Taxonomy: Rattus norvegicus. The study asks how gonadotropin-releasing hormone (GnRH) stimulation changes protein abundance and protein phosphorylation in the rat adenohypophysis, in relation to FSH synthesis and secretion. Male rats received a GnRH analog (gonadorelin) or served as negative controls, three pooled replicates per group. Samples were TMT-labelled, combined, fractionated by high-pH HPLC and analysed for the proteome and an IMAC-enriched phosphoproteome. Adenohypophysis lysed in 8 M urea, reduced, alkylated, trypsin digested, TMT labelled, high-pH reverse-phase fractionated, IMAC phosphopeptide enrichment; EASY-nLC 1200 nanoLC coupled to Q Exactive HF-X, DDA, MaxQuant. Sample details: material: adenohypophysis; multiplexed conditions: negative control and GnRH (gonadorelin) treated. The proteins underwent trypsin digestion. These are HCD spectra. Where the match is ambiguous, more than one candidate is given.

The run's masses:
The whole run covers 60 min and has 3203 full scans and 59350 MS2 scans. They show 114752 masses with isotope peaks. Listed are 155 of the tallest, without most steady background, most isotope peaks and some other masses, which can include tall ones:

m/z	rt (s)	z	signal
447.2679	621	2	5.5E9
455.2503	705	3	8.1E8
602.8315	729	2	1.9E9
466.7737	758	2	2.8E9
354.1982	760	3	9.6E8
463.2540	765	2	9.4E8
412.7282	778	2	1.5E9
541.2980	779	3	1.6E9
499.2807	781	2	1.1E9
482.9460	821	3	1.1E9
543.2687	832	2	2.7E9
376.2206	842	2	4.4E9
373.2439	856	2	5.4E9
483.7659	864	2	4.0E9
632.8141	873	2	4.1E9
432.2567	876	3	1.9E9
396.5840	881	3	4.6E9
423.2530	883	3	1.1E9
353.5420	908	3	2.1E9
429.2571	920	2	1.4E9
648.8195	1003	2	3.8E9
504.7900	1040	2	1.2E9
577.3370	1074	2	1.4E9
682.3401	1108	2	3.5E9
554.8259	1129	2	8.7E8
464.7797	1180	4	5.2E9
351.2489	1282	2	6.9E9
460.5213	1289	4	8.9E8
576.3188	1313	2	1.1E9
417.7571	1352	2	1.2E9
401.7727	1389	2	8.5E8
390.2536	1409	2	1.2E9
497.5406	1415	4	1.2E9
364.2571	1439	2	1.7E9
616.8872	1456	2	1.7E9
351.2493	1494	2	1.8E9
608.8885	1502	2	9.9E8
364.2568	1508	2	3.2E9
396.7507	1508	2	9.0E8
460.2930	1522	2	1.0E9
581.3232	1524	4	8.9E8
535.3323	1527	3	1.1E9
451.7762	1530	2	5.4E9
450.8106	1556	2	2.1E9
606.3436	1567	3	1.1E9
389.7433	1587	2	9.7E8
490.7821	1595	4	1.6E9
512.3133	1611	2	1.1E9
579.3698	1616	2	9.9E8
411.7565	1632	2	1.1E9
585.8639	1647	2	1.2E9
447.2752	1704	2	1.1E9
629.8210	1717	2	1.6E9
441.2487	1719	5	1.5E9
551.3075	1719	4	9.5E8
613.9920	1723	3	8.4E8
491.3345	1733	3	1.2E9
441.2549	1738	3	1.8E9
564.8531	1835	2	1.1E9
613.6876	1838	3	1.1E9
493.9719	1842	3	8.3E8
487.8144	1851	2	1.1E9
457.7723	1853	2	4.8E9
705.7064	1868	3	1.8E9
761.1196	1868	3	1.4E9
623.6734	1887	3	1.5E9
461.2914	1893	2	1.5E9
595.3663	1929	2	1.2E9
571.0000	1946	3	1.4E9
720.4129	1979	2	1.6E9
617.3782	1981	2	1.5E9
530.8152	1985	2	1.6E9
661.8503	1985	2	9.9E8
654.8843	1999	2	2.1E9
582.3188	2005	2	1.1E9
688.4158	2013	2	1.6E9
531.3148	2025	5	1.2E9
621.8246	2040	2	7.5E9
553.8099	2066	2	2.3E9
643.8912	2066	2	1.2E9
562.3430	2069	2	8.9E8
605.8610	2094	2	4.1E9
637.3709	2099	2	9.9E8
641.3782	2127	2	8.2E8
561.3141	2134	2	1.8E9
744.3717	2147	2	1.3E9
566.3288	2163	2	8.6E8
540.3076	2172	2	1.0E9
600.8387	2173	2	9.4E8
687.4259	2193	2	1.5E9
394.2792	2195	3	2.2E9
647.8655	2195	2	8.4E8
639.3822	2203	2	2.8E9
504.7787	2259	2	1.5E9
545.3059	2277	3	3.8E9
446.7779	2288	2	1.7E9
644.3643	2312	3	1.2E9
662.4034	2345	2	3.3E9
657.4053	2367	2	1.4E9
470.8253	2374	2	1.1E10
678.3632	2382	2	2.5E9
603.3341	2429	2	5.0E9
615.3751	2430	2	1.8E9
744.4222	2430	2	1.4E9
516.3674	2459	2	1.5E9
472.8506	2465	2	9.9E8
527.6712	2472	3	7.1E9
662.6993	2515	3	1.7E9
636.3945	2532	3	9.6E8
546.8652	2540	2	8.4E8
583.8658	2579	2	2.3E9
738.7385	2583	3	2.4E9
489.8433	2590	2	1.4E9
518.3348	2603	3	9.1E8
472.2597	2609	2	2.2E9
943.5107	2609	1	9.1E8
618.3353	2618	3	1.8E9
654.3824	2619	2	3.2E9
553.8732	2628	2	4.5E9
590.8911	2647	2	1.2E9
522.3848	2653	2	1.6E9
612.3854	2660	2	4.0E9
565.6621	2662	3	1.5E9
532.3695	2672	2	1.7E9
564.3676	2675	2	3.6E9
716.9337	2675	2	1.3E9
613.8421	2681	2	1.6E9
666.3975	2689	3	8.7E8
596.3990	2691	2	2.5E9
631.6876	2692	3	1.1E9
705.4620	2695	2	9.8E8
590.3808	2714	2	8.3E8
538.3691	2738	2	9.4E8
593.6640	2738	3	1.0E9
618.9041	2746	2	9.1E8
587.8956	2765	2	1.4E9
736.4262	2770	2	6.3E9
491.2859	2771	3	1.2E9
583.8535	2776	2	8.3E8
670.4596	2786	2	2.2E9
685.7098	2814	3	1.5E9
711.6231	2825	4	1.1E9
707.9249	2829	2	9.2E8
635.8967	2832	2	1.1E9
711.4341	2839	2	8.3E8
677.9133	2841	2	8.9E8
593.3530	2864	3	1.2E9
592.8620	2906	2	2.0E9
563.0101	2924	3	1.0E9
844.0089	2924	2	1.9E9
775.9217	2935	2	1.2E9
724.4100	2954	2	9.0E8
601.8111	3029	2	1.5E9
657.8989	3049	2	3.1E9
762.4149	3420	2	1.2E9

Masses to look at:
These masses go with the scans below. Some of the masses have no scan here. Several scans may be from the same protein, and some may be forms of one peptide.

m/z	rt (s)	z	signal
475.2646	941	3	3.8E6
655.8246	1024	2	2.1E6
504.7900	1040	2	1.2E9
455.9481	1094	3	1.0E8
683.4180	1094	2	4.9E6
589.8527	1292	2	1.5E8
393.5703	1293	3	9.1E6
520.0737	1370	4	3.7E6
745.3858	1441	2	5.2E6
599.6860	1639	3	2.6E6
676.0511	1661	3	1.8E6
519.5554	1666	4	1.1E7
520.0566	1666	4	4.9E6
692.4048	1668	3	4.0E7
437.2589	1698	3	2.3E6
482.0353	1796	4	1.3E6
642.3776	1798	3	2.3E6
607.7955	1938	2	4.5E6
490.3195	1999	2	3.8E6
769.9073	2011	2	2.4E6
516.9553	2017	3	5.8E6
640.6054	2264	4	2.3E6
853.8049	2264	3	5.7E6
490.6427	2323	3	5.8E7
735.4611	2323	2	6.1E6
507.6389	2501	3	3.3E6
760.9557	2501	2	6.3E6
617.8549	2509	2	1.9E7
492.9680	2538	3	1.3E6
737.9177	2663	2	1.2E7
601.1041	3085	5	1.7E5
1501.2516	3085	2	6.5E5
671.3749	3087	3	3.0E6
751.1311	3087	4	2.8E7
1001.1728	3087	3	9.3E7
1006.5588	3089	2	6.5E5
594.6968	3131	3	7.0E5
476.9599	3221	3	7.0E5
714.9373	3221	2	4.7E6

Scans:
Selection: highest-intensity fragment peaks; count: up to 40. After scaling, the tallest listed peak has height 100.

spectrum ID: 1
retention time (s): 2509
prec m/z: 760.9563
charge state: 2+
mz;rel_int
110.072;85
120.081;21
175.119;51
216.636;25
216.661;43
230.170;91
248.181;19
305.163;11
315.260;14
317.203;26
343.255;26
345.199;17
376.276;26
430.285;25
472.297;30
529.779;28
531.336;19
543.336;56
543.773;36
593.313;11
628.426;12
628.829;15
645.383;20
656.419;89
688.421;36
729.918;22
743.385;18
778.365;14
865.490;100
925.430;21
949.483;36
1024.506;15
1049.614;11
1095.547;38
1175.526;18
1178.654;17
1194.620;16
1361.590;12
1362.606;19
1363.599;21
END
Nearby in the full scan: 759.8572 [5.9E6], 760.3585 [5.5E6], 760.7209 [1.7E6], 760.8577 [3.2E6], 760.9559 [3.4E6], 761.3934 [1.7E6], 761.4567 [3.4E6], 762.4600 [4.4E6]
What each peak is:
175.119: y1 +R
865.490: y8
1049.614: y10 +AL
1178.654: y11 +E
343.255: b1 +[+229.1629]-L
472.297: b2 +E
543.336: b3 +A
656.419: b4 +L
315.260: a1
628.426: a4
230.170: intact tag
Assignment: [+229.1629]-LEALPPTPGQLR (90%)
Protein: RGD1563224 protein (Tmem65, A1L1L9)

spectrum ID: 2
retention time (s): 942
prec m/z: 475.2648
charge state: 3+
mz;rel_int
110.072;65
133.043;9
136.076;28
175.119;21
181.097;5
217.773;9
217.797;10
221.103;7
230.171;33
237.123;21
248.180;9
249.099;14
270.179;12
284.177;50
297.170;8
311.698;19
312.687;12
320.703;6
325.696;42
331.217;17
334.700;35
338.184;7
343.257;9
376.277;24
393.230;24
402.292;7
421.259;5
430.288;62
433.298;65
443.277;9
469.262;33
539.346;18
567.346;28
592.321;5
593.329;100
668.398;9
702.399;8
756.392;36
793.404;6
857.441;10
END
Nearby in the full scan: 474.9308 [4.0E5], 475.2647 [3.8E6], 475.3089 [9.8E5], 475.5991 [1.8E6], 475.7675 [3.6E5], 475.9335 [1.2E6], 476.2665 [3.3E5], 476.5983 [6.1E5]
What each peak is:
376.277: y1 +K[+229.1629]
433.298: y2 +G
593.329: y3 +C[+57.0215]
297.170: y3 2+
756.392: y4 +Y
857.441: y5 +T
331.217: b1 +[+229.1629]-T
430.288: b2 +V
567.346: b3 +H
284.177: b3 2+
668.398: b4 +T
334.700: b4 2+
325.696: b4-H2O 2+
402.292: a2
539.346: a3
469.262: parent-H2O 3+
338.184: VHT internal
110.072: imm(H)
133.043: imm(C(cam))
136.076: imm(Y)
230.171: intact tag
Assignment: [+229.1629]-TVHTYC[+57.0215]GK[+229.1629] (99%)
Protein: Glucoside xylosyltransferase 1 (Gxylt1, Q6GX83)

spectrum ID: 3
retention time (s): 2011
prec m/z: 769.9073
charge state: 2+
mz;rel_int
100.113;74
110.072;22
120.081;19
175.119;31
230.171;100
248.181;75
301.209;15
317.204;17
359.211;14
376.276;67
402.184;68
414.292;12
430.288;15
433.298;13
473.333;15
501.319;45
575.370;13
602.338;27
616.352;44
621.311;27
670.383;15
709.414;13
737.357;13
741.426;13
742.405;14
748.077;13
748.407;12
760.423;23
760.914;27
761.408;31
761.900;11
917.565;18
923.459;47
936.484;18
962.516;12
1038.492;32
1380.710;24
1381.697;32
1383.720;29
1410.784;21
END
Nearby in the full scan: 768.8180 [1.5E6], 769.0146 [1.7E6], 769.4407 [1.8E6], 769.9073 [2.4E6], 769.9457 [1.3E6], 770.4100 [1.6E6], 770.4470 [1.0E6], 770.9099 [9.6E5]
What each peak is:
175.119: y1 +R
317.204: b1 +[+229.1629]-S
430.288: b2 +L
501.319: b3 +A
616.352: b4 +N[+0.9840]
923.459: b7 +GSY
1038.492: b8 +D
761.408: y6-H2O
742.405: b6-H2O
473.333: a3
760.914: parent-H2O 2+
230.171: intact tag
Assignment: [+229.1629]-SLAN[+0.9840]GSYDLVNR (95%)
Protein: Endoribonuclease Dicer (Dicer1, A6JER2)

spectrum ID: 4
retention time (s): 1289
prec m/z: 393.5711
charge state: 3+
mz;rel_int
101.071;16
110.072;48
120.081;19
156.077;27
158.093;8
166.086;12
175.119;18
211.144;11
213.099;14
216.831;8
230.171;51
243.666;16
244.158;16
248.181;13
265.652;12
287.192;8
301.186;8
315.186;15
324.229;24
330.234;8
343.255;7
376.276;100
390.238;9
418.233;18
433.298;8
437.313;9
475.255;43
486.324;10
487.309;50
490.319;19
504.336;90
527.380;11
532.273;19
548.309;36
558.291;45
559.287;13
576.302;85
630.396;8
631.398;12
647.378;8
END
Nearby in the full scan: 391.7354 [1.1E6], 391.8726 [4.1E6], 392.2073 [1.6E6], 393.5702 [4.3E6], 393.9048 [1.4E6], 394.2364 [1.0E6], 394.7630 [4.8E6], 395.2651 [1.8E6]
What each peak is:
376.276: y1 +K[+229.1629]
504.336: y2 +Q
287.192: b1 +[+229.1629]-G
418.233: b2 +M
475.255: b3 +G
576.302: b4 +T
486.324: y2-H2O
487.309: y2-NH3
244.158: y2-NH3 2+
558.291: b4-H2O
390.238: a2
548.309: a4
101.071: imm(Q)
230.171: intact tag
Assignment: [+229.1629]-GMGTVQK[+229.1629] (99%)
Protein: Large ribosomal subunit protein eL21 (Rpl21, P20280)

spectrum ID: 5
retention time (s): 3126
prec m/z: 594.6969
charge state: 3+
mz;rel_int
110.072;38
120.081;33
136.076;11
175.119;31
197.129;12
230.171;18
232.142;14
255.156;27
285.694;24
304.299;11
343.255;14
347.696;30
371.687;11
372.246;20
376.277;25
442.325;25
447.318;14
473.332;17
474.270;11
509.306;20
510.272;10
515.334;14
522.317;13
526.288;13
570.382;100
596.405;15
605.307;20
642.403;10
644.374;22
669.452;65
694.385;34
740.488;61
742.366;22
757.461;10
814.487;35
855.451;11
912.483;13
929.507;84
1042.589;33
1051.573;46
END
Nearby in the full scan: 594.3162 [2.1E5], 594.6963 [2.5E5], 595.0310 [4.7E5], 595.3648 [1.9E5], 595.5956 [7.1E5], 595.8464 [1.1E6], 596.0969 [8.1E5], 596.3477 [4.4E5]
What each peak is:
175.119: y1 +R
515.334: y4 +NIL
644.374: y5 +E
757.461: y6 +L
814.487: y7 +G
929.507: y8 +N[+0.9840]
1042.589: y9 +L
343.255: b1 +[+229.1629]-I
442.325: b2 +V
570.382: b3 +Q
669.452: b4 +V
740.488: b5 +A
912.483: y8-NH3
230.171: intact tag
Assignment: [+229.1629]-IVQVALN[+0.9840]GLENILR (99%)
Protein: Importin subunit alpha (Kpna6, Q3KR98) (or a close relative)

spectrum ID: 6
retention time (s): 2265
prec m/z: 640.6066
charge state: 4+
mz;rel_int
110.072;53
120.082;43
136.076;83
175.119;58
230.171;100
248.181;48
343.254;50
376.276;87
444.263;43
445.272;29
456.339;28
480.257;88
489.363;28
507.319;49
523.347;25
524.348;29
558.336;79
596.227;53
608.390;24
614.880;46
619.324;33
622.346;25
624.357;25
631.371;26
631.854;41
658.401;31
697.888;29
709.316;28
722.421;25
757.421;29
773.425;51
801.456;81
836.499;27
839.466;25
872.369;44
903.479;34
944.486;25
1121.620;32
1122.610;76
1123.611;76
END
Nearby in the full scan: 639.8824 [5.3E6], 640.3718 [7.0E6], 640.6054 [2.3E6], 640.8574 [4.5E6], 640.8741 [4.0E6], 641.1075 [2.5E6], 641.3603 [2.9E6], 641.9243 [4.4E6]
What each peak is:
175.119: y1 +R
944.486: y9
558.336: b6 2+
614.880: b7 2+ +I
722.421: b9 2+ +TN
624.357: y5-H2O
230.171: intact tag
Assignment: [+229.1629]-K[+229.1629]EAAWAITNATSGGTPEQIR (90%)
Protein: Importin subunit alpha (Kpna6, Q3KR98)

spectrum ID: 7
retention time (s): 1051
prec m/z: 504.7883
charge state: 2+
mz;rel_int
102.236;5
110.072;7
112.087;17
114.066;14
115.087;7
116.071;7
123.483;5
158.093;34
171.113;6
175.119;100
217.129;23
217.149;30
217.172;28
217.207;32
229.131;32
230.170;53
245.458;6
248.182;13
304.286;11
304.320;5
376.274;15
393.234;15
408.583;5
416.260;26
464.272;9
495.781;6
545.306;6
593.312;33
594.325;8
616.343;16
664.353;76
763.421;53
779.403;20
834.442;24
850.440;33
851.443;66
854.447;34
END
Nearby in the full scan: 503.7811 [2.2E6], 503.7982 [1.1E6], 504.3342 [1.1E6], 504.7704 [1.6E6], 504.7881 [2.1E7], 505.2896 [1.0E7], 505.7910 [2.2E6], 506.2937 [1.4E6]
What each peak is:
175.119: y1 +R
416.260: y4 +AVA
545.306: y5 +E
616.343: y6 +A
393.234: b1 +[+229.1629]-Y
464.272: b2 +A
593.312: b3 +E
664.353: b4 +A
763.421: b5 +V
158.093: y1-NH3
229.131: y2-NH3
495.781: parent-H2O 2+
171.113: AV internal
112.087: imm(R-NH3)
230.170: intact tag
Assignment: [+229.1629]-YAEAVAR (99%)
Protein: Phosphoglycerate kinase 1 (Pgk1, P16617)

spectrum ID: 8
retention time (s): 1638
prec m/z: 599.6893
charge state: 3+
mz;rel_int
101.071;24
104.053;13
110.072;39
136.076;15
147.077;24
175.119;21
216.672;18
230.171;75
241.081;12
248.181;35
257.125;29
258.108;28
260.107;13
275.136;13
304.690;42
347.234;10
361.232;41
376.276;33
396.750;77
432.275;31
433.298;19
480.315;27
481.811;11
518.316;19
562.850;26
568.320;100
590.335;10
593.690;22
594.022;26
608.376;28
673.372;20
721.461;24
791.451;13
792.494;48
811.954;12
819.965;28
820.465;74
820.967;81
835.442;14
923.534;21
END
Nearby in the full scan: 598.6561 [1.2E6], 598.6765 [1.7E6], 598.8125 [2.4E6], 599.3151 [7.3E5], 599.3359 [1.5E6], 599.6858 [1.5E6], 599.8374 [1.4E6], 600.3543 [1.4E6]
What each peak is:
376.276: y1 +K[+229.1629]
835.442: y5
432.275: b3 2+ +[+229.1629]-K[+229.1629]FE
481.811: b4 2+ +V
593.690: parent-H2O 3+
230.171: intact tag
594.022: parent-H2O 3+ 13C
Assignment: [+229.1629]-K[+229.1629]FEVSEENK[+229.1629] (80%)
Protein: Phosphoinositide phospholipase C (Plch1, A0A096MJ91), if the peptide is right

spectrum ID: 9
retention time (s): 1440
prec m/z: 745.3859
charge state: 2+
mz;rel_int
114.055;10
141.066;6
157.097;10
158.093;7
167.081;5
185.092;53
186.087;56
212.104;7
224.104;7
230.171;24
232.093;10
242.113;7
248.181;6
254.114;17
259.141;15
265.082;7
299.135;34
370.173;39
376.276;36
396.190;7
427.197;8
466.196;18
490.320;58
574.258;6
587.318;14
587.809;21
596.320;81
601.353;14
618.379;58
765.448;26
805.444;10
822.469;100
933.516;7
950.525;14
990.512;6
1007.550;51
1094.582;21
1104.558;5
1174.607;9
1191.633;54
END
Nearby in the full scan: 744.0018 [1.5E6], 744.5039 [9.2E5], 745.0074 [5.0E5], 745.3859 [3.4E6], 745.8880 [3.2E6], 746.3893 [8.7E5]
What each peak is:
376.276: y1 +K[+229.1629]
490.320: y2 +N
618.379: y3 +Q
765.448: y4 +F
822.469: y5 +G
950.525: y6 +Q
1007.550: y7 +G
1094.582: y8 +S
1191.633: y9 +P
596.320: y9 2+
114.055: b1 +[+42.0106]-A
185.092: b2 +A
299.135: b3 +N
396.190: b4 +P
601.353: y3-NH3
805.444: y5-NH3
1174.607: y9-NH3
587.318: y9-H2O 2+
587.809: y9-NH3 2+
167.081: b2-H2O
466.196: b5-NH3
157.097: a2
158.093: AN-CO internal
186.087: AN internal
212.104: NP internal
224.104: PSG-H2O internal
242.113: PSG internal
370.173: ANPS internal
427.197: PSGQG internal
230.171: intact tag
Assignment: [+42.0106]-AANPSGQGFQNK[+229.1629] (99%)
Protein: SOSS complex subunit C (Inip, D3Z914)

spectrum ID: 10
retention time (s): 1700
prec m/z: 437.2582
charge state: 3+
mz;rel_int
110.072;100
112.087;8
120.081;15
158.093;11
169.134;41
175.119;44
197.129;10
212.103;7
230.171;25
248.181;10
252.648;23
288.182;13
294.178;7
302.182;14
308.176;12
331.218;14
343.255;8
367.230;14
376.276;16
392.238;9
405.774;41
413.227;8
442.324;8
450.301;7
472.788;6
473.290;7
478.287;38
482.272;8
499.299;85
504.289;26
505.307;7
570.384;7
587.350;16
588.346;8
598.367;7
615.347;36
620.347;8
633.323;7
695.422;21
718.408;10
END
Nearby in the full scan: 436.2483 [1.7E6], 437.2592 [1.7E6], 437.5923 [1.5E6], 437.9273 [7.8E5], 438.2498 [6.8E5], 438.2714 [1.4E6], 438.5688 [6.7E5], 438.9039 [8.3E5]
What each peak is:
175.119: y1 +R
499.299: y4 +PNL
598.367: y5 +V
695.422: y6 +P
331.218: b1 +[+229.1629]-T
478.287: b2 +F
615.347: b3 +H
308.176: b3 2+
158.093: y1-NH3
482.272: y4-NH3
587.350: a3
169.134: PV-CO internal
197.129: PV internal
212.103: PN internal
110.072: imm(H)
112.087: imm(R-NH3)
120.081: imm(F)
230.171: intact tag
Assignment: [+229.1629]-TFHPVPNLR (99%)
Protein: Leucine-rich repeat transmembrane neuronal protein 4 (Lrrtm4, B4F7C5)

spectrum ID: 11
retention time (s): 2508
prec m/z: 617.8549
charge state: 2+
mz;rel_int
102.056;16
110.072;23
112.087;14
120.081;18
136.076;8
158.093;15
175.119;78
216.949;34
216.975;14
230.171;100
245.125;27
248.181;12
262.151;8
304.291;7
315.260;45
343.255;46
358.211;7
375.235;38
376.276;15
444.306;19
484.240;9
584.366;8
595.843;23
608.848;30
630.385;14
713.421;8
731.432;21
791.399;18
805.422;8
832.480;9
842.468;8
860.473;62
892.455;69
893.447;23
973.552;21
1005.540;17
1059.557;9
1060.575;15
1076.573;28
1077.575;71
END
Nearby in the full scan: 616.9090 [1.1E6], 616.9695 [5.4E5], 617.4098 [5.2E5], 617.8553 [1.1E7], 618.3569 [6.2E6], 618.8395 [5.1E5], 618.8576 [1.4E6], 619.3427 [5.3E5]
What each peak is:
175.119: y1 +R
262.151: y2 +S
375.235: y3 +L
791.399: y6 +WTE
892.455: y7 +T
343.255: b1 +[+229.1629]-I
444.306: b2 +T
630.385: b3 +W
731.432: b4 +T
860.473: b5 +E
973.552: b6 +L
1060.575: b7 +S
158.093: y1-NH3
245.125: y2-NH3
358.211: y3-NH3
713.421: b4-H2O
842.468: b5-H2O
315.260: a1
832.480: a5
608.848: parent-H2O 2+
102.056: imm(E)
112.087: imm(R-NH3)
230.171: intact tag
Assignment: [+229.1629]-ITWTELSR (99%)
Protein: Short chain dehydrogenase/reductase family 39U, member 1 (Sdr39u1, A0A8I6AMY4)

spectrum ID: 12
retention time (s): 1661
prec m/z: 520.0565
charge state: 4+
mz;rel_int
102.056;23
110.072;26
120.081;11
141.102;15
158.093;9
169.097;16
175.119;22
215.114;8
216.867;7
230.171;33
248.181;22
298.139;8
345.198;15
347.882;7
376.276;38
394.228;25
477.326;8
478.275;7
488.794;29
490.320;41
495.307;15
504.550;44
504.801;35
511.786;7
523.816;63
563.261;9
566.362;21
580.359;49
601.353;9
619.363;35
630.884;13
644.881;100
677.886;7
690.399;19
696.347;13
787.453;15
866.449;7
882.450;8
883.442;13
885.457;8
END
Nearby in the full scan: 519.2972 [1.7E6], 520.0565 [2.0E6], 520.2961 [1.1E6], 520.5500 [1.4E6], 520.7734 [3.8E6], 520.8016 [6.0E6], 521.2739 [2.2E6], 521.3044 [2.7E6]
What each peak is:
376.276: y1 +K[+229.1629]
490.320: y2 +N
619.363: y3 +E
690.399: y4 +A
787.453: y5 +P
394.228: y5 2+
495.307: b5 2+
523.816: b6 2+ +G
580.359: b7 2+ +L
644.881: b8 2+ +E
601.353: y3-H2O
141.102: PA-CO internal
169.097: PA internal
298.139: EPA internal
102.056: imm(E)
230.171: intact tag
Assignment: [+229.1629]-K[+229.1629]SSVEGLEPAENK[+229.1629] via the M+2 peak (99%)
Protein: Signal recognition particle 14 kDa protein (Srp14, A0A8I5Y6U5)

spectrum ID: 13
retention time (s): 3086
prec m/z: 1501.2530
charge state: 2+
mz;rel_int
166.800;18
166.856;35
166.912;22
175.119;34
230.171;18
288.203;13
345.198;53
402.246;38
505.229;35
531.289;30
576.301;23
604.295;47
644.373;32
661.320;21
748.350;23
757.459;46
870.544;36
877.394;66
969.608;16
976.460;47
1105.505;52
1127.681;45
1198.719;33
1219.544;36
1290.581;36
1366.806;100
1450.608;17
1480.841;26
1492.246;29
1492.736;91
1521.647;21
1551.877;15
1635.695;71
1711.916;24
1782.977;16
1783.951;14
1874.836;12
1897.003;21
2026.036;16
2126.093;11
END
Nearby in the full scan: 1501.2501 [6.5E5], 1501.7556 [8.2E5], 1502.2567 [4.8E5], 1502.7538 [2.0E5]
What each peak is:
175.119: y1 +R
288.203: y2 +L
402.246: y3 +N
531.289: y4 +E
644.373: y5 +L
757.459: y6 +L
870.544: y7 +I
969.608: y8 +V
1127.681: y10 +GT
1198.719: y11 +A
1366.806: y13 +PA
1480.841: y14 +N
1551.877: y15 +A
1711.916: y16 +C[+57.0215]
1782.977: y17 +A
1897.003: y18 +N
2026.036: y19 +E
345.198: b1 +[+229.1629]-D
505.229: b2 +C[+57.0215]
604.295: b3 +V
661.320: b4 +G
748.350: b5 +S
877.394: b6 +E
976.460: b7 +V
1105.505: b8 +E
1219.544: b9 +N
1290.581: b10 +A
1450.608: b11 +C[+57.0215]
1521.647: b12 +A
1635.695: b13 +N
1874.836: b16 +PAA
576.301: a3
1492.246: parent-H2O 2+
1492.736: parent-NH3 2+
230.171: intact tag
Assignment: [+229.1629]-DC[+57.0215]VGSEVENAC[+57.0215]ANPAAGTVILLENLR (99%)
Protein: Phosphoglycerate kinase 1 (Pgk1, P16617)

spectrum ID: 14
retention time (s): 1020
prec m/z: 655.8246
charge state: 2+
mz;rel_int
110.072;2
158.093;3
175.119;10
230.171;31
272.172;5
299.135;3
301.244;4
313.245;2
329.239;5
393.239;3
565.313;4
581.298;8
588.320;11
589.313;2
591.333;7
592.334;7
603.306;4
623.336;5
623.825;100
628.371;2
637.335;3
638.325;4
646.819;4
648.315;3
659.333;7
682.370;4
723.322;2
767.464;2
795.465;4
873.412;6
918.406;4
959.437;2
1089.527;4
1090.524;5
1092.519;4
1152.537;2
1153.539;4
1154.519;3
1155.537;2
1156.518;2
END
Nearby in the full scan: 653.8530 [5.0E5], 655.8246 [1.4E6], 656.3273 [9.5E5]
What each peak is:
175.119: y1 +R
723.322: y5
329.239: b1 +[+229.1629]-V
588.320: b4 +GSD
158.093: y1-NH3
659.333: y5-CH4SO
918.406: y8-CH4SO
301.244: a1
623.825: parent-CH4SO 2+
646.819: parent-H2O 2+
230.171: intact tag
Assignment: [+229.1629]-VGSDQC[+57.0215]M[+15.9949]LR (90%)
Protein: Coxsackievirus and adenovirus receptor homolog (Cxadr, Q9R066)

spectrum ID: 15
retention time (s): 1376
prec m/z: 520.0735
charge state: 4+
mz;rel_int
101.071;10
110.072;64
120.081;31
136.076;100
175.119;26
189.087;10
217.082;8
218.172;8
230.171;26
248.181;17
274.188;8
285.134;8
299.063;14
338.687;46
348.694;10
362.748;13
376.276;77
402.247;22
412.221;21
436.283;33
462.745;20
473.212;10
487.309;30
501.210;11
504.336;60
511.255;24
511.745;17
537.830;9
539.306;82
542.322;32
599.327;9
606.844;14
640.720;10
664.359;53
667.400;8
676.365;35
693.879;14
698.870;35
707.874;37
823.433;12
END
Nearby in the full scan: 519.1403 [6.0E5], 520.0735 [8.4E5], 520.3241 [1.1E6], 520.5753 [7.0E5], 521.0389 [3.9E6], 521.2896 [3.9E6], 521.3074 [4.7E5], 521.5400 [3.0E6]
What each peak is: none
Assignment: unidentified

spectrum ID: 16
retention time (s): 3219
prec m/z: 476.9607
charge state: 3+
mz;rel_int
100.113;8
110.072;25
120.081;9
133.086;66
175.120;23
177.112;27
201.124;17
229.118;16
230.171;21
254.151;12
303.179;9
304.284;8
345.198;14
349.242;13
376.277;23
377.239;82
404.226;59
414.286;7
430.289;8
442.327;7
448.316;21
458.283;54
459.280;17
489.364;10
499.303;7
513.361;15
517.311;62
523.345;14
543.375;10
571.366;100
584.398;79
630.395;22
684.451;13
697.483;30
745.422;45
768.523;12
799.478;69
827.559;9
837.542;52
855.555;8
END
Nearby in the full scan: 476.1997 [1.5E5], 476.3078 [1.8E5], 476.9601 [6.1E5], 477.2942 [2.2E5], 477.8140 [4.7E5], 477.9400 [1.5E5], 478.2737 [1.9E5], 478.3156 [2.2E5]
What each peak is:
175.120: y1 +R
303.179: y2 +Q
404.226: y3 +T
517.311: y4 +L
630.395: y5 +I
745.422: y6 +D
345.198: b1 +[+229.1629]-D
458.283: b2 +L
571.366: b3 +L
684.451: b4 +I
799.478: b5 +D
499.303: y4-H2O
430.289: a2
543.375: a3
201.124: ID-CO internal
229.118: ID internal
230.171: intact tag
Assignment: [+229.1629]-DLLIDILTQR (99%)
Protein: Annexin A10 (Anxa10, A0ABK0L9T9)

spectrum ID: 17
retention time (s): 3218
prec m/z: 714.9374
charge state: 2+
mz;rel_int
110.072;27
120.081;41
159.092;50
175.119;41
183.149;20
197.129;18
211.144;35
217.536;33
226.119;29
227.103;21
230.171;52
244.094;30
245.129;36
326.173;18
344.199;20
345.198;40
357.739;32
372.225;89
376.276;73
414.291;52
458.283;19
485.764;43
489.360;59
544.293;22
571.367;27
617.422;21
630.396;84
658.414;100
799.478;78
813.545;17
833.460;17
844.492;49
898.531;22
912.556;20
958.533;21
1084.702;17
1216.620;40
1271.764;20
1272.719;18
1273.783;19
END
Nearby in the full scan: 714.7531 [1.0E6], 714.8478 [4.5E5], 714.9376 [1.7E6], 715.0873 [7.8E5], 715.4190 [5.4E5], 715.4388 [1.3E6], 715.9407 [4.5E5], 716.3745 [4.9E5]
The same neutral mass as scan 16, at another charge and at about the same time. The peaks in common include scan 16's b1, b2, b3, b5, y1 and y5.
What each peak is:
175.119: y1 +R
630.396: y5
345.198: b1 +[+229.1629]-D
458.283: b2 +L
571.367: b3 +L
799.478: b5 +ID
912.556: b6 +I
230.171: intact tag
Assignment: [+229.1629]-DLLIDILTQR (99%)
Protein: Annexin A10 (Anxa10, A0ABK0L9T9)
Further peaks fit a co-eluting peptide: [+229.1629]-ALPFWNEEIVPQIK[+229.1629], 3+, precursor 714.75. Ions: y1 376.276, b2 414.291, y2 489.360, y3 617.422, b4 658.414, y5 813.545, b5 844.492, b6 958.533, b8 1216.620

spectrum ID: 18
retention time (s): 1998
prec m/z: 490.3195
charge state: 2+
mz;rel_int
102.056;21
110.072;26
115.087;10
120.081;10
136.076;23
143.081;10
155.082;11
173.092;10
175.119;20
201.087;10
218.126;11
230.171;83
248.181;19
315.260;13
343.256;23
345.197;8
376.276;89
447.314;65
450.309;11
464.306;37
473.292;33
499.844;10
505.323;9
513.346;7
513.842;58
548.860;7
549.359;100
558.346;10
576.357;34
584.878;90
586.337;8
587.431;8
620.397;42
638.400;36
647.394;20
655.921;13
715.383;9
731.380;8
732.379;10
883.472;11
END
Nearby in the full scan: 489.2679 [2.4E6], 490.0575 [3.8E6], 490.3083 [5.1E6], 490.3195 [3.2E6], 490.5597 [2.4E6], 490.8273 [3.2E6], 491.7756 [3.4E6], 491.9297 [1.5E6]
What each peak is: none
Assignment: unidentified

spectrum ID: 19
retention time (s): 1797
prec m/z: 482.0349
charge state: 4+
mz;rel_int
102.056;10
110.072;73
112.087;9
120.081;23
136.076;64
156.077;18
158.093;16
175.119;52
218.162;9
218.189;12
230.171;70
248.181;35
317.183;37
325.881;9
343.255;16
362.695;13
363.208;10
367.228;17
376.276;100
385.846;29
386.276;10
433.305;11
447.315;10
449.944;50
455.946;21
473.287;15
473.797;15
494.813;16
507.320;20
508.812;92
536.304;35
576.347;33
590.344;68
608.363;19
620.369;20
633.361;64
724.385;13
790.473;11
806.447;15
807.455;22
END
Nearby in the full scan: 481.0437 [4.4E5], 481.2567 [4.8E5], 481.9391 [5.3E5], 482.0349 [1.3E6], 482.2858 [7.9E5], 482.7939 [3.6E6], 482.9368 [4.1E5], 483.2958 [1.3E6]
What each peak is:
376.276: y1 +K[+229.1629]
536.304: y2 +C[+57.0215]
633.361: y3 +P
317.183: y3 2+
473.287: b5 2+
508.812: b6 2+ +A
590.344: b7 2+ +Y
102.056: imm(E)
136.076: imm(Y)
230.171: intact tag
Assignment: [+229.1629]-AK[+229.1629]GETAYLPC[+57.0215]K[+229.1629] (99%)
Protein: Coxsackievirus and adenovirus receptor homolog (Cxadr, Q9R066)

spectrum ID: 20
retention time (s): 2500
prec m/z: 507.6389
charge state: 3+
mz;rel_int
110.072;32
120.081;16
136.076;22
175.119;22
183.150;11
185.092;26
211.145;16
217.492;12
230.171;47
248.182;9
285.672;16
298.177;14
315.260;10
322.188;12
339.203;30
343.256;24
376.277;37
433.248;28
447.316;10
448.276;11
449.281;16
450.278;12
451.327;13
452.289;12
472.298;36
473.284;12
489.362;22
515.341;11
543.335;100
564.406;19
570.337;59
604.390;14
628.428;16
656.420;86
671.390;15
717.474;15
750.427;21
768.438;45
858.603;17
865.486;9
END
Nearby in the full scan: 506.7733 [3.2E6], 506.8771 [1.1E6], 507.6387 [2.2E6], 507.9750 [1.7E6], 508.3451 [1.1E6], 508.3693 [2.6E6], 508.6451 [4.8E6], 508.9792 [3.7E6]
The same neutral mass as scan 1, in a different charge state and at about the same time. Recurring here: scan 1's b1, b2, b3, b4, y1 and y8.
What each peak is:
175.119: y1 +R
473.284: y4 +GQL
570.337: y5 +P
285.672: y5 2+
671.390: y6 +T
768.438: y7 +P
865.486: y8 +P
433.248: y8 2+
343.256: b1 +[+229.1629]-L
472.298: b2 +E
543.335: b3 +A
656.420: b4 +L
750.427: y7-H2O
315.260: a1
515.341: a3
628.428: a4
183.150: LP-CO internal
211.145: LP internal
230.171: intact tag
Assignment: [+229.1629]-LEALPPTPGQLR (99%)
Protein: RGD1563224 protein (Tmem65, A1L1L9)

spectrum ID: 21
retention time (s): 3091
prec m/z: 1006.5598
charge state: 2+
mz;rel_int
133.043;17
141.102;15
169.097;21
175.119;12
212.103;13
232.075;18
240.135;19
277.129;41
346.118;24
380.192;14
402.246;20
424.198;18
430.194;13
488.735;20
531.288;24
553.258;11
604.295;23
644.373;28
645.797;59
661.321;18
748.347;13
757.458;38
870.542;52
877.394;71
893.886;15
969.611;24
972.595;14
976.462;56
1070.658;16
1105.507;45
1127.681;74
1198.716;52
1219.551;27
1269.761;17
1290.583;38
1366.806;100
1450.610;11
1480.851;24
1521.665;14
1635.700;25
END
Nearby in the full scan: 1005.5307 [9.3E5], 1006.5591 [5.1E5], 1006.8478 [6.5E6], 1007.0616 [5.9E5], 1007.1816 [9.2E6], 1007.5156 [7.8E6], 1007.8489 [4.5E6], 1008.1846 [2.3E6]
Against scan 13, this peptide measures about 989.39 Da lighter. Recurring here: that scan's y5, y6, y7, y8, y10, y11, y13 and y14.
What each peak is:
175.119: y1 +R
402.246: y3 +NL
531.288: y4 +E
644.373: y5 +L
757.458: y6 +L
870.542: y7 +I
969.611: y8 +V
1070.658: y9 +T
1127.681: y10 +G
1198.716: y11 +A
1269.761: y12 +A
1366.806: y13 +P
1480.851: y14 +N
141.102: PA-CO internal
169.097: PA internal
212.103: NP internal
232.075: C[+57.0215]A internal
240.135: PAA internal
346.118: C[+57.0215]AN internal
133.043: imm(C(cam))
Assignment: [+229.1629]-AC[+57.0215]ANPAAGTVILLENLR (99%)
Protein: Phosphoglycerate kinase 1 (Pgk1, P16617)

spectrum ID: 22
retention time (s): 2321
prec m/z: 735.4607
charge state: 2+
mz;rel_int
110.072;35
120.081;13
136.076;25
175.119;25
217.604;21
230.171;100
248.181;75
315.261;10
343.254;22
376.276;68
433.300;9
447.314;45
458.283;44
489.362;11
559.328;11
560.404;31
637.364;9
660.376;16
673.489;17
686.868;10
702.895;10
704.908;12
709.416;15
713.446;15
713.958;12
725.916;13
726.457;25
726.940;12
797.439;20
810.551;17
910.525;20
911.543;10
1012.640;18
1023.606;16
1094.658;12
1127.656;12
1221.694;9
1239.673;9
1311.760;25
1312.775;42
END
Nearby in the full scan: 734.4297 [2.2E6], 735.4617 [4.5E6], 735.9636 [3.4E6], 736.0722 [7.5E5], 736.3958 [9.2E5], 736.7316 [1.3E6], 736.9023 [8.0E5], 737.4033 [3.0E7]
What each peak is:
376.276: y1 +K[+229.1629]
447.314: y2 +A
560.404: y3 +L
673.489: y4 +L
810.551: y5 +H
1012.640: y7 +TT
1127.656: y8 +D
343.254: b1 +[+229.1629]-L
458.283: b2 +D
559.328: b3 +T
660.376: b4 +T
797.439: b5 +H
910.525: b6 +L
1023.606: b7 +L
1094.658: b8 +A
315.261: a1
726.457: parent-H2O 2+
726.940: parent-NH3 2+
110.072: imm(H)
230.171: intact tag
Assignment: [+229.1629]-LDTTHLLAK[+229.1629] (99%)
Protein: Short chain dehydrogenase/reductase family 39U, member 1 (Sdr39u1, A0A8I6AMY4)

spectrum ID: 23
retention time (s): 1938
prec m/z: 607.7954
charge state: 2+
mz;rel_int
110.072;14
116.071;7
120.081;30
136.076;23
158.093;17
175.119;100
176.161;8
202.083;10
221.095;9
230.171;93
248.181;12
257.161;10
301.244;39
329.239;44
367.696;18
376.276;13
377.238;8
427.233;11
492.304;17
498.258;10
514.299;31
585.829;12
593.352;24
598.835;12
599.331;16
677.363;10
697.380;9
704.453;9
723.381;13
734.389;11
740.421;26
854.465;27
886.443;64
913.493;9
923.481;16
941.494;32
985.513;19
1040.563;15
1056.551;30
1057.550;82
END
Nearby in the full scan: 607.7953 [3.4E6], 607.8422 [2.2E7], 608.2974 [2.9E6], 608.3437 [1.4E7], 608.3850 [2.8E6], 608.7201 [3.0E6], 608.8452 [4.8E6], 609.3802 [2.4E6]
What each peak is: none
Assignment: none found
Several fragments fit a peptide of similar m/z: [+229.1629]-VYTFNSVR, 2+, precursor 607.84. Ions: y1 175.119, b2 492.304, b3 593.352, y6 723.381, b4 740.421, b5 854.465, y7 886.443, b6 941.494, b7 1040.563

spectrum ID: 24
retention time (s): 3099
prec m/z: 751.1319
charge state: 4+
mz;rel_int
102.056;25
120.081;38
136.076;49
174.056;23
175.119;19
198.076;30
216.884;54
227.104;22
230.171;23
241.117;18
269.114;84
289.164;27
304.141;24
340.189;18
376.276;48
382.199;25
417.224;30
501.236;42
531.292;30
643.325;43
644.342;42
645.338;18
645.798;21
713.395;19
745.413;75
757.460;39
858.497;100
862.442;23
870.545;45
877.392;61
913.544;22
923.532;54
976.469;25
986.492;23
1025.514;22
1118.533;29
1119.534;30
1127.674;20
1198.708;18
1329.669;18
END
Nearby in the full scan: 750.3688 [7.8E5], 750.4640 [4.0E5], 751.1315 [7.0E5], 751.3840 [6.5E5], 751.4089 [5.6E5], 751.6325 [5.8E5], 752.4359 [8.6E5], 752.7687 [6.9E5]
Same neutral mass as scan 13, at another charge and at about the same time. The peaks in common include that scan's b6, b7, y1, y4, y6, y7, y10 and y11.
What each peak is:
175.119: y1 +R
531.292: y4 +ENL
757.460: y6 +LL
870.545: y7 +I
1127.674: y10 +GTV
1198.708: y11 +A
877.392: b6
976.469: b7 +V
102.056: imm(E)
230.171: intact tag
Assignment: [+229.1629]-DC[+57.0215]VGSEVENAC[+57.0215]ANPAAGTVILLENLR (90%)
Protein: Phosphoglycerate kinase 1 (Pgk1, P16617)

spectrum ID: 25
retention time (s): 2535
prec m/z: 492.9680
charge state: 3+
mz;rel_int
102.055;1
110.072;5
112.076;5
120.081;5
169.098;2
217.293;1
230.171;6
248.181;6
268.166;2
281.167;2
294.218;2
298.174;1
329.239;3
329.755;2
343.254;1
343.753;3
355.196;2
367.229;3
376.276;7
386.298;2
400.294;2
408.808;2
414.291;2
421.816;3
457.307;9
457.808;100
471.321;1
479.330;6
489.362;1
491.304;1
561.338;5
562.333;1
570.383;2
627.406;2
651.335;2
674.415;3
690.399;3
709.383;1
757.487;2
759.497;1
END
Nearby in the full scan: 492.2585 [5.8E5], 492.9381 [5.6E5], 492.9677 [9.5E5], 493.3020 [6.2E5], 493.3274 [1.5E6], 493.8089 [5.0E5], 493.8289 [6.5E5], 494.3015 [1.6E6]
What each peak is:
376.276: y1 +K[+229.1629]
690.399: y4 +EGQ
414.291: b2 +[+229.1629]-AI
674.415: b4 +M[+15.9949]L
386.298: a2
102.055: imm(E)
230.171: intact tag
Assignment: [+229.1629]-AIM[+15.9949]LLEGQK[+229.1629] (90%)
Protein: Short chain dehydrogenase/reductase family 39U, member 1 (Sdr39u1, A0A8I6AMY4)

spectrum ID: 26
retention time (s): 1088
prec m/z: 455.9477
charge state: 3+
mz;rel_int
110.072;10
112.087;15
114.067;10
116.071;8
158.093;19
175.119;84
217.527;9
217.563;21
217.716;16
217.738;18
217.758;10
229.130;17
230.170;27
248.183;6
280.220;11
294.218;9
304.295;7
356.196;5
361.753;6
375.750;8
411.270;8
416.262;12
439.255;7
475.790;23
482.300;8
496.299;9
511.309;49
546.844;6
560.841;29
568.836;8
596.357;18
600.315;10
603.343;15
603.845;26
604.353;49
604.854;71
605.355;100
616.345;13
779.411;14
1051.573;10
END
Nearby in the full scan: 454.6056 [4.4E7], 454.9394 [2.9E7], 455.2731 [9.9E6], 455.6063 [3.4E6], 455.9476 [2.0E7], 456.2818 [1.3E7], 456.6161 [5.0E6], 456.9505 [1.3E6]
Relative to scan 7, this peptide measures about 357.26 Da heavier. The peaks in common include that scan's y1, y4 and y6.
What each peak is:
175.119: y1 +R
416.262: y4 +AVA
616.345: y6 +AE
779.411: y7 +Y
294.218: b1 2+ +[+229.1629]-K[+229.1629]
375.750: b2 2+ +Y
411.270: b3 2+ +A
475.790: b4 2+ +E
511.309: b5 2+ +A
560.841: b6 2+ +V
596.357: b7 2+ +A
158.093: y1-NH3
229.130: y2-NH3
112.087: imm(R-NH3)
230.170: intact tag
Assignment: [+229.1629]-K[+229.1629]YAEAVAR (99%)
Protein: Phosphoglycerate kinase 1 (Pgk1, P16617)

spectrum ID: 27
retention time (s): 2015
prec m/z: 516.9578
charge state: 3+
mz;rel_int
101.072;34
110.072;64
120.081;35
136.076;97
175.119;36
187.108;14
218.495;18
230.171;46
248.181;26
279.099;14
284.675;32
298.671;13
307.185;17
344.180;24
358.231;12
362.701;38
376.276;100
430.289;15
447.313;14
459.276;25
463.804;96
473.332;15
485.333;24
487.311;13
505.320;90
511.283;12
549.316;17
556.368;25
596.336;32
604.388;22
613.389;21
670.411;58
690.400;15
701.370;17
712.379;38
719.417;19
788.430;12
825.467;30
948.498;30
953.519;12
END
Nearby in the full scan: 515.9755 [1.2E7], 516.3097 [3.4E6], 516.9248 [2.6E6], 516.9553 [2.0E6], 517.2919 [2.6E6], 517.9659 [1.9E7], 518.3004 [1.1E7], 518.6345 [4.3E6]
What each peak is:
175.119: y1 +R
549.316: y4 +NFL
712.379: y5 +Y
825.467: y6 +L
953.519: y7 +Q
358.231: b1 +[+229.1629]-Q
459.276: b2 +T
596.336: b3 +H
298.671: b3 2+
362.701: b4 2+ +Q
511.283: parent-NH3 3+
101.072: imm(Q)
110.072: imm(H)
120.081: imm(F)
136.076: imm(Y)
230.171: intact tag
Assignment: [+229.1629]-QTHQLYNFLR (99%)
Protein: MIT domain-containing protein 1 (Mitd1, Q5I0J5)

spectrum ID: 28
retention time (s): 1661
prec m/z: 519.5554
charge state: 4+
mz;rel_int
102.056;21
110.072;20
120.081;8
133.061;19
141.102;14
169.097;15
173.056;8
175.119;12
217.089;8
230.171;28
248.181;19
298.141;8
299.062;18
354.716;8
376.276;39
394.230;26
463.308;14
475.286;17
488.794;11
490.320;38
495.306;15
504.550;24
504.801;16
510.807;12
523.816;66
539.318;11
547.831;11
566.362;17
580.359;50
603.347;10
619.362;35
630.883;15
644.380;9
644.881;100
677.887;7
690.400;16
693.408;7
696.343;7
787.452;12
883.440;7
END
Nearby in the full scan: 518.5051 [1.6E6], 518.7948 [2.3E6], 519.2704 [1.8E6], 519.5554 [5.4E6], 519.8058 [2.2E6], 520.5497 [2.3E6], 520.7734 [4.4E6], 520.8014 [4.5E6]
What each peak is:
376.276: y1 +K[+229.1629]
490.320: y2 +N
619.362: y3 +E
690.400: y4 +A
787.452: y5 +P
394.230: y5 2+
495.306: b5 2+
523.816: b6 2+ +G
580.359: b7 2+ +L
644.881: b8 2+ +E
693.408: b9 2+ +P
141.102: PA-CO internal
169.097: PA internal
298.141: EPA internal
102.056: imm(E)
230.171: intact tag
Assignment: [+229.1629]-K[+229.1629]SSVEGLEPAENK[+229.1629] (99%)
Protein: Signal recognition particle 14 kDa protein (Srp14, A0A8I5Y6U5)

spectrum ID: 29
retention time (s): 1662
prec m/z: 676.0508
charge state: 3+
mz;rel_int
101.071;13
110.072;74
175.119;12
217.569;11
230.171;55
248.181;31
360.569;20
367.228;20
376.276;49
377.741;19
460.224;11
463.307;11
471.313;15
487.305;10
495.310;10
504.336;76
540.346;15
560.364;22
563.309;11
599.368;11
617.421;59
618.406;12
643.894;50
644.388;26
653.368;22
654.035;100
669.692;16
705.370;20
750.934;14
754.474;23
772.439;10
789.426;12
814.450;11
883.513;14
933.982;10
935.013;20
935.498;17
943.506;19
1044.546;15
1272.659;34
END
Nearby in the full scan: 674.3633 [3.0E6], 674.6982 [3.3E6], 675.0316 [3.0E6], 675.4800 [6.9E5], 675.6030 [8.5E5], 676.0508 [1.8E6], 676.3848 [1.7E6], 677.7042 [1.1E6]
What each peak is:
376.276: y1 +K[+229.1629]
504.336: y2 +Q
617.421: y3 +I
754.474: y4 +H
377.741: y4 2+
883.513: y5 +E
471.313: b2 +[+229.1629]-LQ
599.368: b3 +Q
814.450: b5 +SQ
943.506: b6 +E
1044.546: b7 +T
1272.659: b9 +VE
705.370: b10 2+ +H
487.305: y2-NH3
101.071: imm(Q)
110.072: imm(H)
230.171: intact tag
Assignment: [+229.1629]-LQQSQETVEHIQK[+229.1629] (99%)
Protein: Phosphoinositide phospholipase C (Plch1, A0A096MJ91)

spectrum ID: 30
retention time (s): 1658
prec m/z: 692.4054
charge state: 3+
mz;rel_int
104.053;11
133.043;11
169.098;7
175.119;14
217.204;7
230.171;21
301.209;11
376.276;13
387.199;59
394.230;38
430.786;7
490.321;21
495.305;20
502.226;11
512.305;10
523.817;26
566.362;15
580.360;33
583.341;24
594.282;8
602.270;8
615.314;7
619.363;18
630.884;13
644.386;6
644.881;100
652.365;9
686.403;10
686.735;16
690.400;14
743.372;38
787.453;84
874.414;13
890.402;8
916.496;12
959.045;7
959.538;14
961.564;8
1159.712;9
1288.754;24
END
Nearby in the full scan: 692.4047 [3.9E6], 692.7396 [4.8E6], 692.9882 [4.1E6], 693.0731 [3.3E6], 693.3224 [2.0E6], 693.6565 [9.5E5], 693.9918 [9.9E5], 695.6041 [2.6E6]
The same neutral mass as scan 28, in a different charge state and at about the same time. Recurring here: scan 28's b7 2+, b8 2+, y1, y2, y3, y4, y5 and y5 2+.
What each peak is:
376.276: y1 +K[+229.1629]
490.321: y2 +N
619.363: y3 +E
690.400: y4 +A
787.453: y5 +P
394.230: y5 2+
916.496: y6 +E
430.786: b4 2+
495.305: b5 2+ +E
523.817: b6 2+ +G
1159.712: b7 +L
580.360: b7 2+
1288.754: b8 +E
644.881: b8 2+
686.403: parent-H2O 3+
686.735: parent-NH3 3+
169.098: PA internal
230.171: intact tag
Assignment: [+229.1629]-K[+229.1629]SSVEGLEPAENK[+229.1629] (99%)
Protein: Signal recognition particle 14 kDa protein (Srp14, A0A8I5Y6U5)
Further peaks fit a co-eluting peptide: [+229.1629]-APGGAC[+57.0215]M[+15.9949]QNAMQLDPDR, 3+, precursor 692.99. Ions: y1 175.119, y3 387.199, y4 502.226, b4 512.305, b5 583.341, y5 615.314, b6 743.372, y7 874.414

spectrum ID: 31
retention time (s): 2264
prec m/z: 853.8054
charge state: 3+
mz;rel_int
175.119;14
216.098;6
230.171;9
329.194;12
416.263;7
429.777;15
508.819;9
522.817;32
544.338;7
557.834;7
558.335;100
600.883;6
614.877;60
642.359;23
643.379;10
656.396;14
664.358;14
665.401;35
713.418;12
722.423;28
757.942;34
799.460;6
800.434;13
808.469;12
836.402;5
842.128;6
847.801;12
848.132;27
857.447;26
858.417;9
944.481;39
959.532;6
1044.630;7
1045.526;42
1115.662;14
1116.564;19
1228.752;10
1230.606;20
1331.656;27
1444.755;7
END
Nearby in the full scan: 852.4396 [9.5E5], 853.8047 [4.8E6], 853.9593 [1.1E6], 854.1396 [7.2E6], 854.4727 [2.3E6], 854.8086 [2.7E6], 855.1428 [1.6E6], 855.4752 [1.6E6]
Same neutral mass as scan 6, at another charge and at about the same time. Recurring here: scan 6's b6 2+, b7 2+, b9 2+, y1 and y9.
What each peak is:
175.119: y1 +R
416.263: y3 +QI
642.359: y5 +PE
800.434: y7 +GT
857.447: y8 +G
944.481: y9 +S
1045.526: y10 +T
1116.564: y11 +A
1230.606: y12 +N
1331.656: y13 +T
429.777: b4 2+
1044.630: b5 +W
522.817: b5 2+
1115.662: b6 +A
558.335: b6 2+
1228.752: b7 +I
614.877: b7 2+
665.401: b8 2+ +T
722.423: b9 2+ +N
757.942: b10 2+ +A
808.469: b11 2+ +T
959.532: b15 2+
656.396: b8-H2O 2+
713.418: b9-H2O 2+
799.460: b11-H2O 2+
847.801: parent-H2O 3+
848.132: parent-NH3 3+
216.098: TN internal
230.171: intact tag
Assignment: [+229.1629]-K[+229.1629]EAAWAITNATSGGTPEQIR (99%)
Protein: Importin subunit alpha (Kpna6, Q3KR98)

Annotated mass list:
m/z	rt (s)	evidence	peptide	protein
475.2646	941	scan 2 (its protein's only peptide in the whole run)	[+229.1629]-TVHTYC[+57.0215]GK[+229.1629]	Gxylt1 (rests on one peptide)
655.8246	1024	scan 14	[+229.1629]-VGSDQC[+57.0215]M[+15.9949]LR	Cxadr
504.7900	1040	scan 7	[+229.1629]-YAEAVAR	Pgk1
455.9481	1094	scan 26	[+229.1629]-K[+229.1629]YAEAVAR	Pgk1
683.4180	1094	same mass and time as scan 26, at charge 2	[+229.1629]-K[+229.1629]YAEAVAR	Pgk1
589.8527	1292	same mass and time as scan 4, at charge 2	[+229.1629]-GMGTVQK[+229.1629]	Rpl21
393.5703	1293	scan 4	[+229.1629]-GMGTVQK[+229.1629]	Rpl21
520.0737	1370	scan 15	unassigned	-
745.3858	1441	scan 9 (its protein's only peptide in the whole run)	[+42.0106]-AANPSGQGFQNK[+229.1629]	Inip (rests on one peptide)
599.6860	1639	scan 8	[+229.1629]-K[+229.1629]FEVSEENK[+229.1629] (uncertain)	Plch1, if the peptide is right
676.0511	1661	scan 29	[+229.1629]-LQQSQETVEHIQK[+229.1629]	Plch1
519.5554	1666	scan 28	[+229.1629]-K[+229.1629]SSVEGLEPAENK[+229.1629]	Srp14
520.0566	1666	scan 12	[+229.1629]-K[+229.1629]SSVEGLEPAENK[+229.1629] via the M+2 peak	Srp14
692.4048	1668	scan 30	[+229.1629]-K[+229.1629]SSVEGLEPAENK[+229.1629]	Srp14
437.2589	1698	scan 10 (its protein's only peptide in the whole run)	[+229.1629]-TFHPVPNLR	Lrrtm4 (rests on one peptide)
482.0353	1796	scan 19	[+229.1629]-AK[+229.1629]GETAYLPC[+57.0215]K[+229.1629]	Cxadr
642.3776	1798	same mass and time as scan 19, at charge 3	[+229.1629]-AK[+229.1629]GETAYLPC[+57.0215]K[+229.1629]	Cxadr
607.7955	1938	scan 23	unassigned	-
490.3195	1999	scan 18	unassigned	-
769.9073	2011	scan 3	[+229.1629]-SLAN[+0.9840]GSYDLVNR	Dicer1
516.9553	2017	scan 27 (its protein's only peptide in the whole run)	[+229.1629]-QTHQLYNFLR	Mitd1 (rests on one peptide)
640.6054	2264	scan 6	[+229.1629]-K[+229.1629]EAAWAITNATSGGTPEQIR	Kpna6
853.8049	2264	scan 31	[+229.1629]-K[+229.1629]EAAWAITNATSGGTPEQIR	Kpna6
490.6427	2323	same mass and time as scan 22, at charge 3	[+229.1629]-LDTTHLLAK[+229.1629]	Sdr39u1
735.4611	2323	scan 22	[+229.1629]-LDTTHLLAK[+229.1629]	Sdr39u1
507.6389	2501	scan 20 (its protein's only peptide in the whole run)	[+229.1629]-LEALPPTPGQLR	Tmem65 (rests on one peptide)
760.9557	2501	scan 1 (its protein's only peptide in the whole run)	[+229.1629]-LEALPPTPGQLR	Tmem65 (rests on one peptide)
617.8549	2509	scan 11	[+229.1629]-ITWTELSR	Sdr39u1
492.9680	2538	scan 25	[+229.1629]-AIM[+15.9949]LLEGQK[+229.1629]	Sdr39u1
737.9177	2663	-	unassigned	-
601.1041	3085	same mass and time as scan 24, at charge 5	[+229.1629]-DC[+57.0215]VGSEVENAC[+57.0215]ANPAAGTVILLENLR	Pgk1
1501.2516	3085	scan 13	[+229.1629]-DC[+57.0215]VGSEVENAC[+57.0215]ANPAAGTVILLENLR	Pgk1
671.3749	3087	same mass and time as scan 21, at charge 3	[+229.1629]-AC[+57.0215]ANPAAGTVILLENLR	Pgk1
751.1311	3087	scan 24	[+229.1629]-DC[+57.0215]VGSEVENAC[+57.0215]ANPAAGTVILLENLR	Pgk1
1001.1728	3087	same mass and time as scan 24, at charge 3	[+229.1629]-DC[+57.0215]VGSEVENAC[+57.0215]ANPAAGTVILLENLR	Pgk1
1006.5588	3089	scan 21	[+229.1629]-AC[+57.0215]ANPAAGTVILLENLR	Pgk1
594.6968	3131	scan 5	[+229.1629]-IVQVALN[+0.9840]GLENILR	Kpna6 (or a close relative)
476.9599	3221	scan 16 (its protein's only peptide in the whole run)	[+229.1629]-DLLIDILTQR	Anxa10 (rests on one peptide)
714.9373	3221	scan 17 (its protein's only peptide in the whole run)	[+229.1629]-DLLIDILTQR	Anxa10 (rests on one peptide)

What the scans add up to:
- Scans 5, 6 and 31: 2 peptides of Importin subunit alpha (Kpna6, Q3KR98). These scans cover residues 401-420 and 442-455 of its 541 residues. 1 of the peptides could also come from a close relative.
- Scans 7, 13, 21, 24 and 26: 4 peptides of Phosphoglycerate kinase 1 (Pgk1, P16617). These scans cover residues 98-123 and 323-330 of its 417 residues.
- Scans 11, 22 and 25: 3 peptides of Short chain dehydrogenase/reductase family 39U, member 1 (Sdr39u1, A0A8I6AMY4). These scans cover residues 72-79, 116-124 and 292-300 of its 327 residues.
- Scans 14 and 19: 2 peptides of Coxsackievirus and adenovirus receptor homolog (Cxadr, Q9R066). These scans cover residues 32-42 and 218-226 of its 365 residues.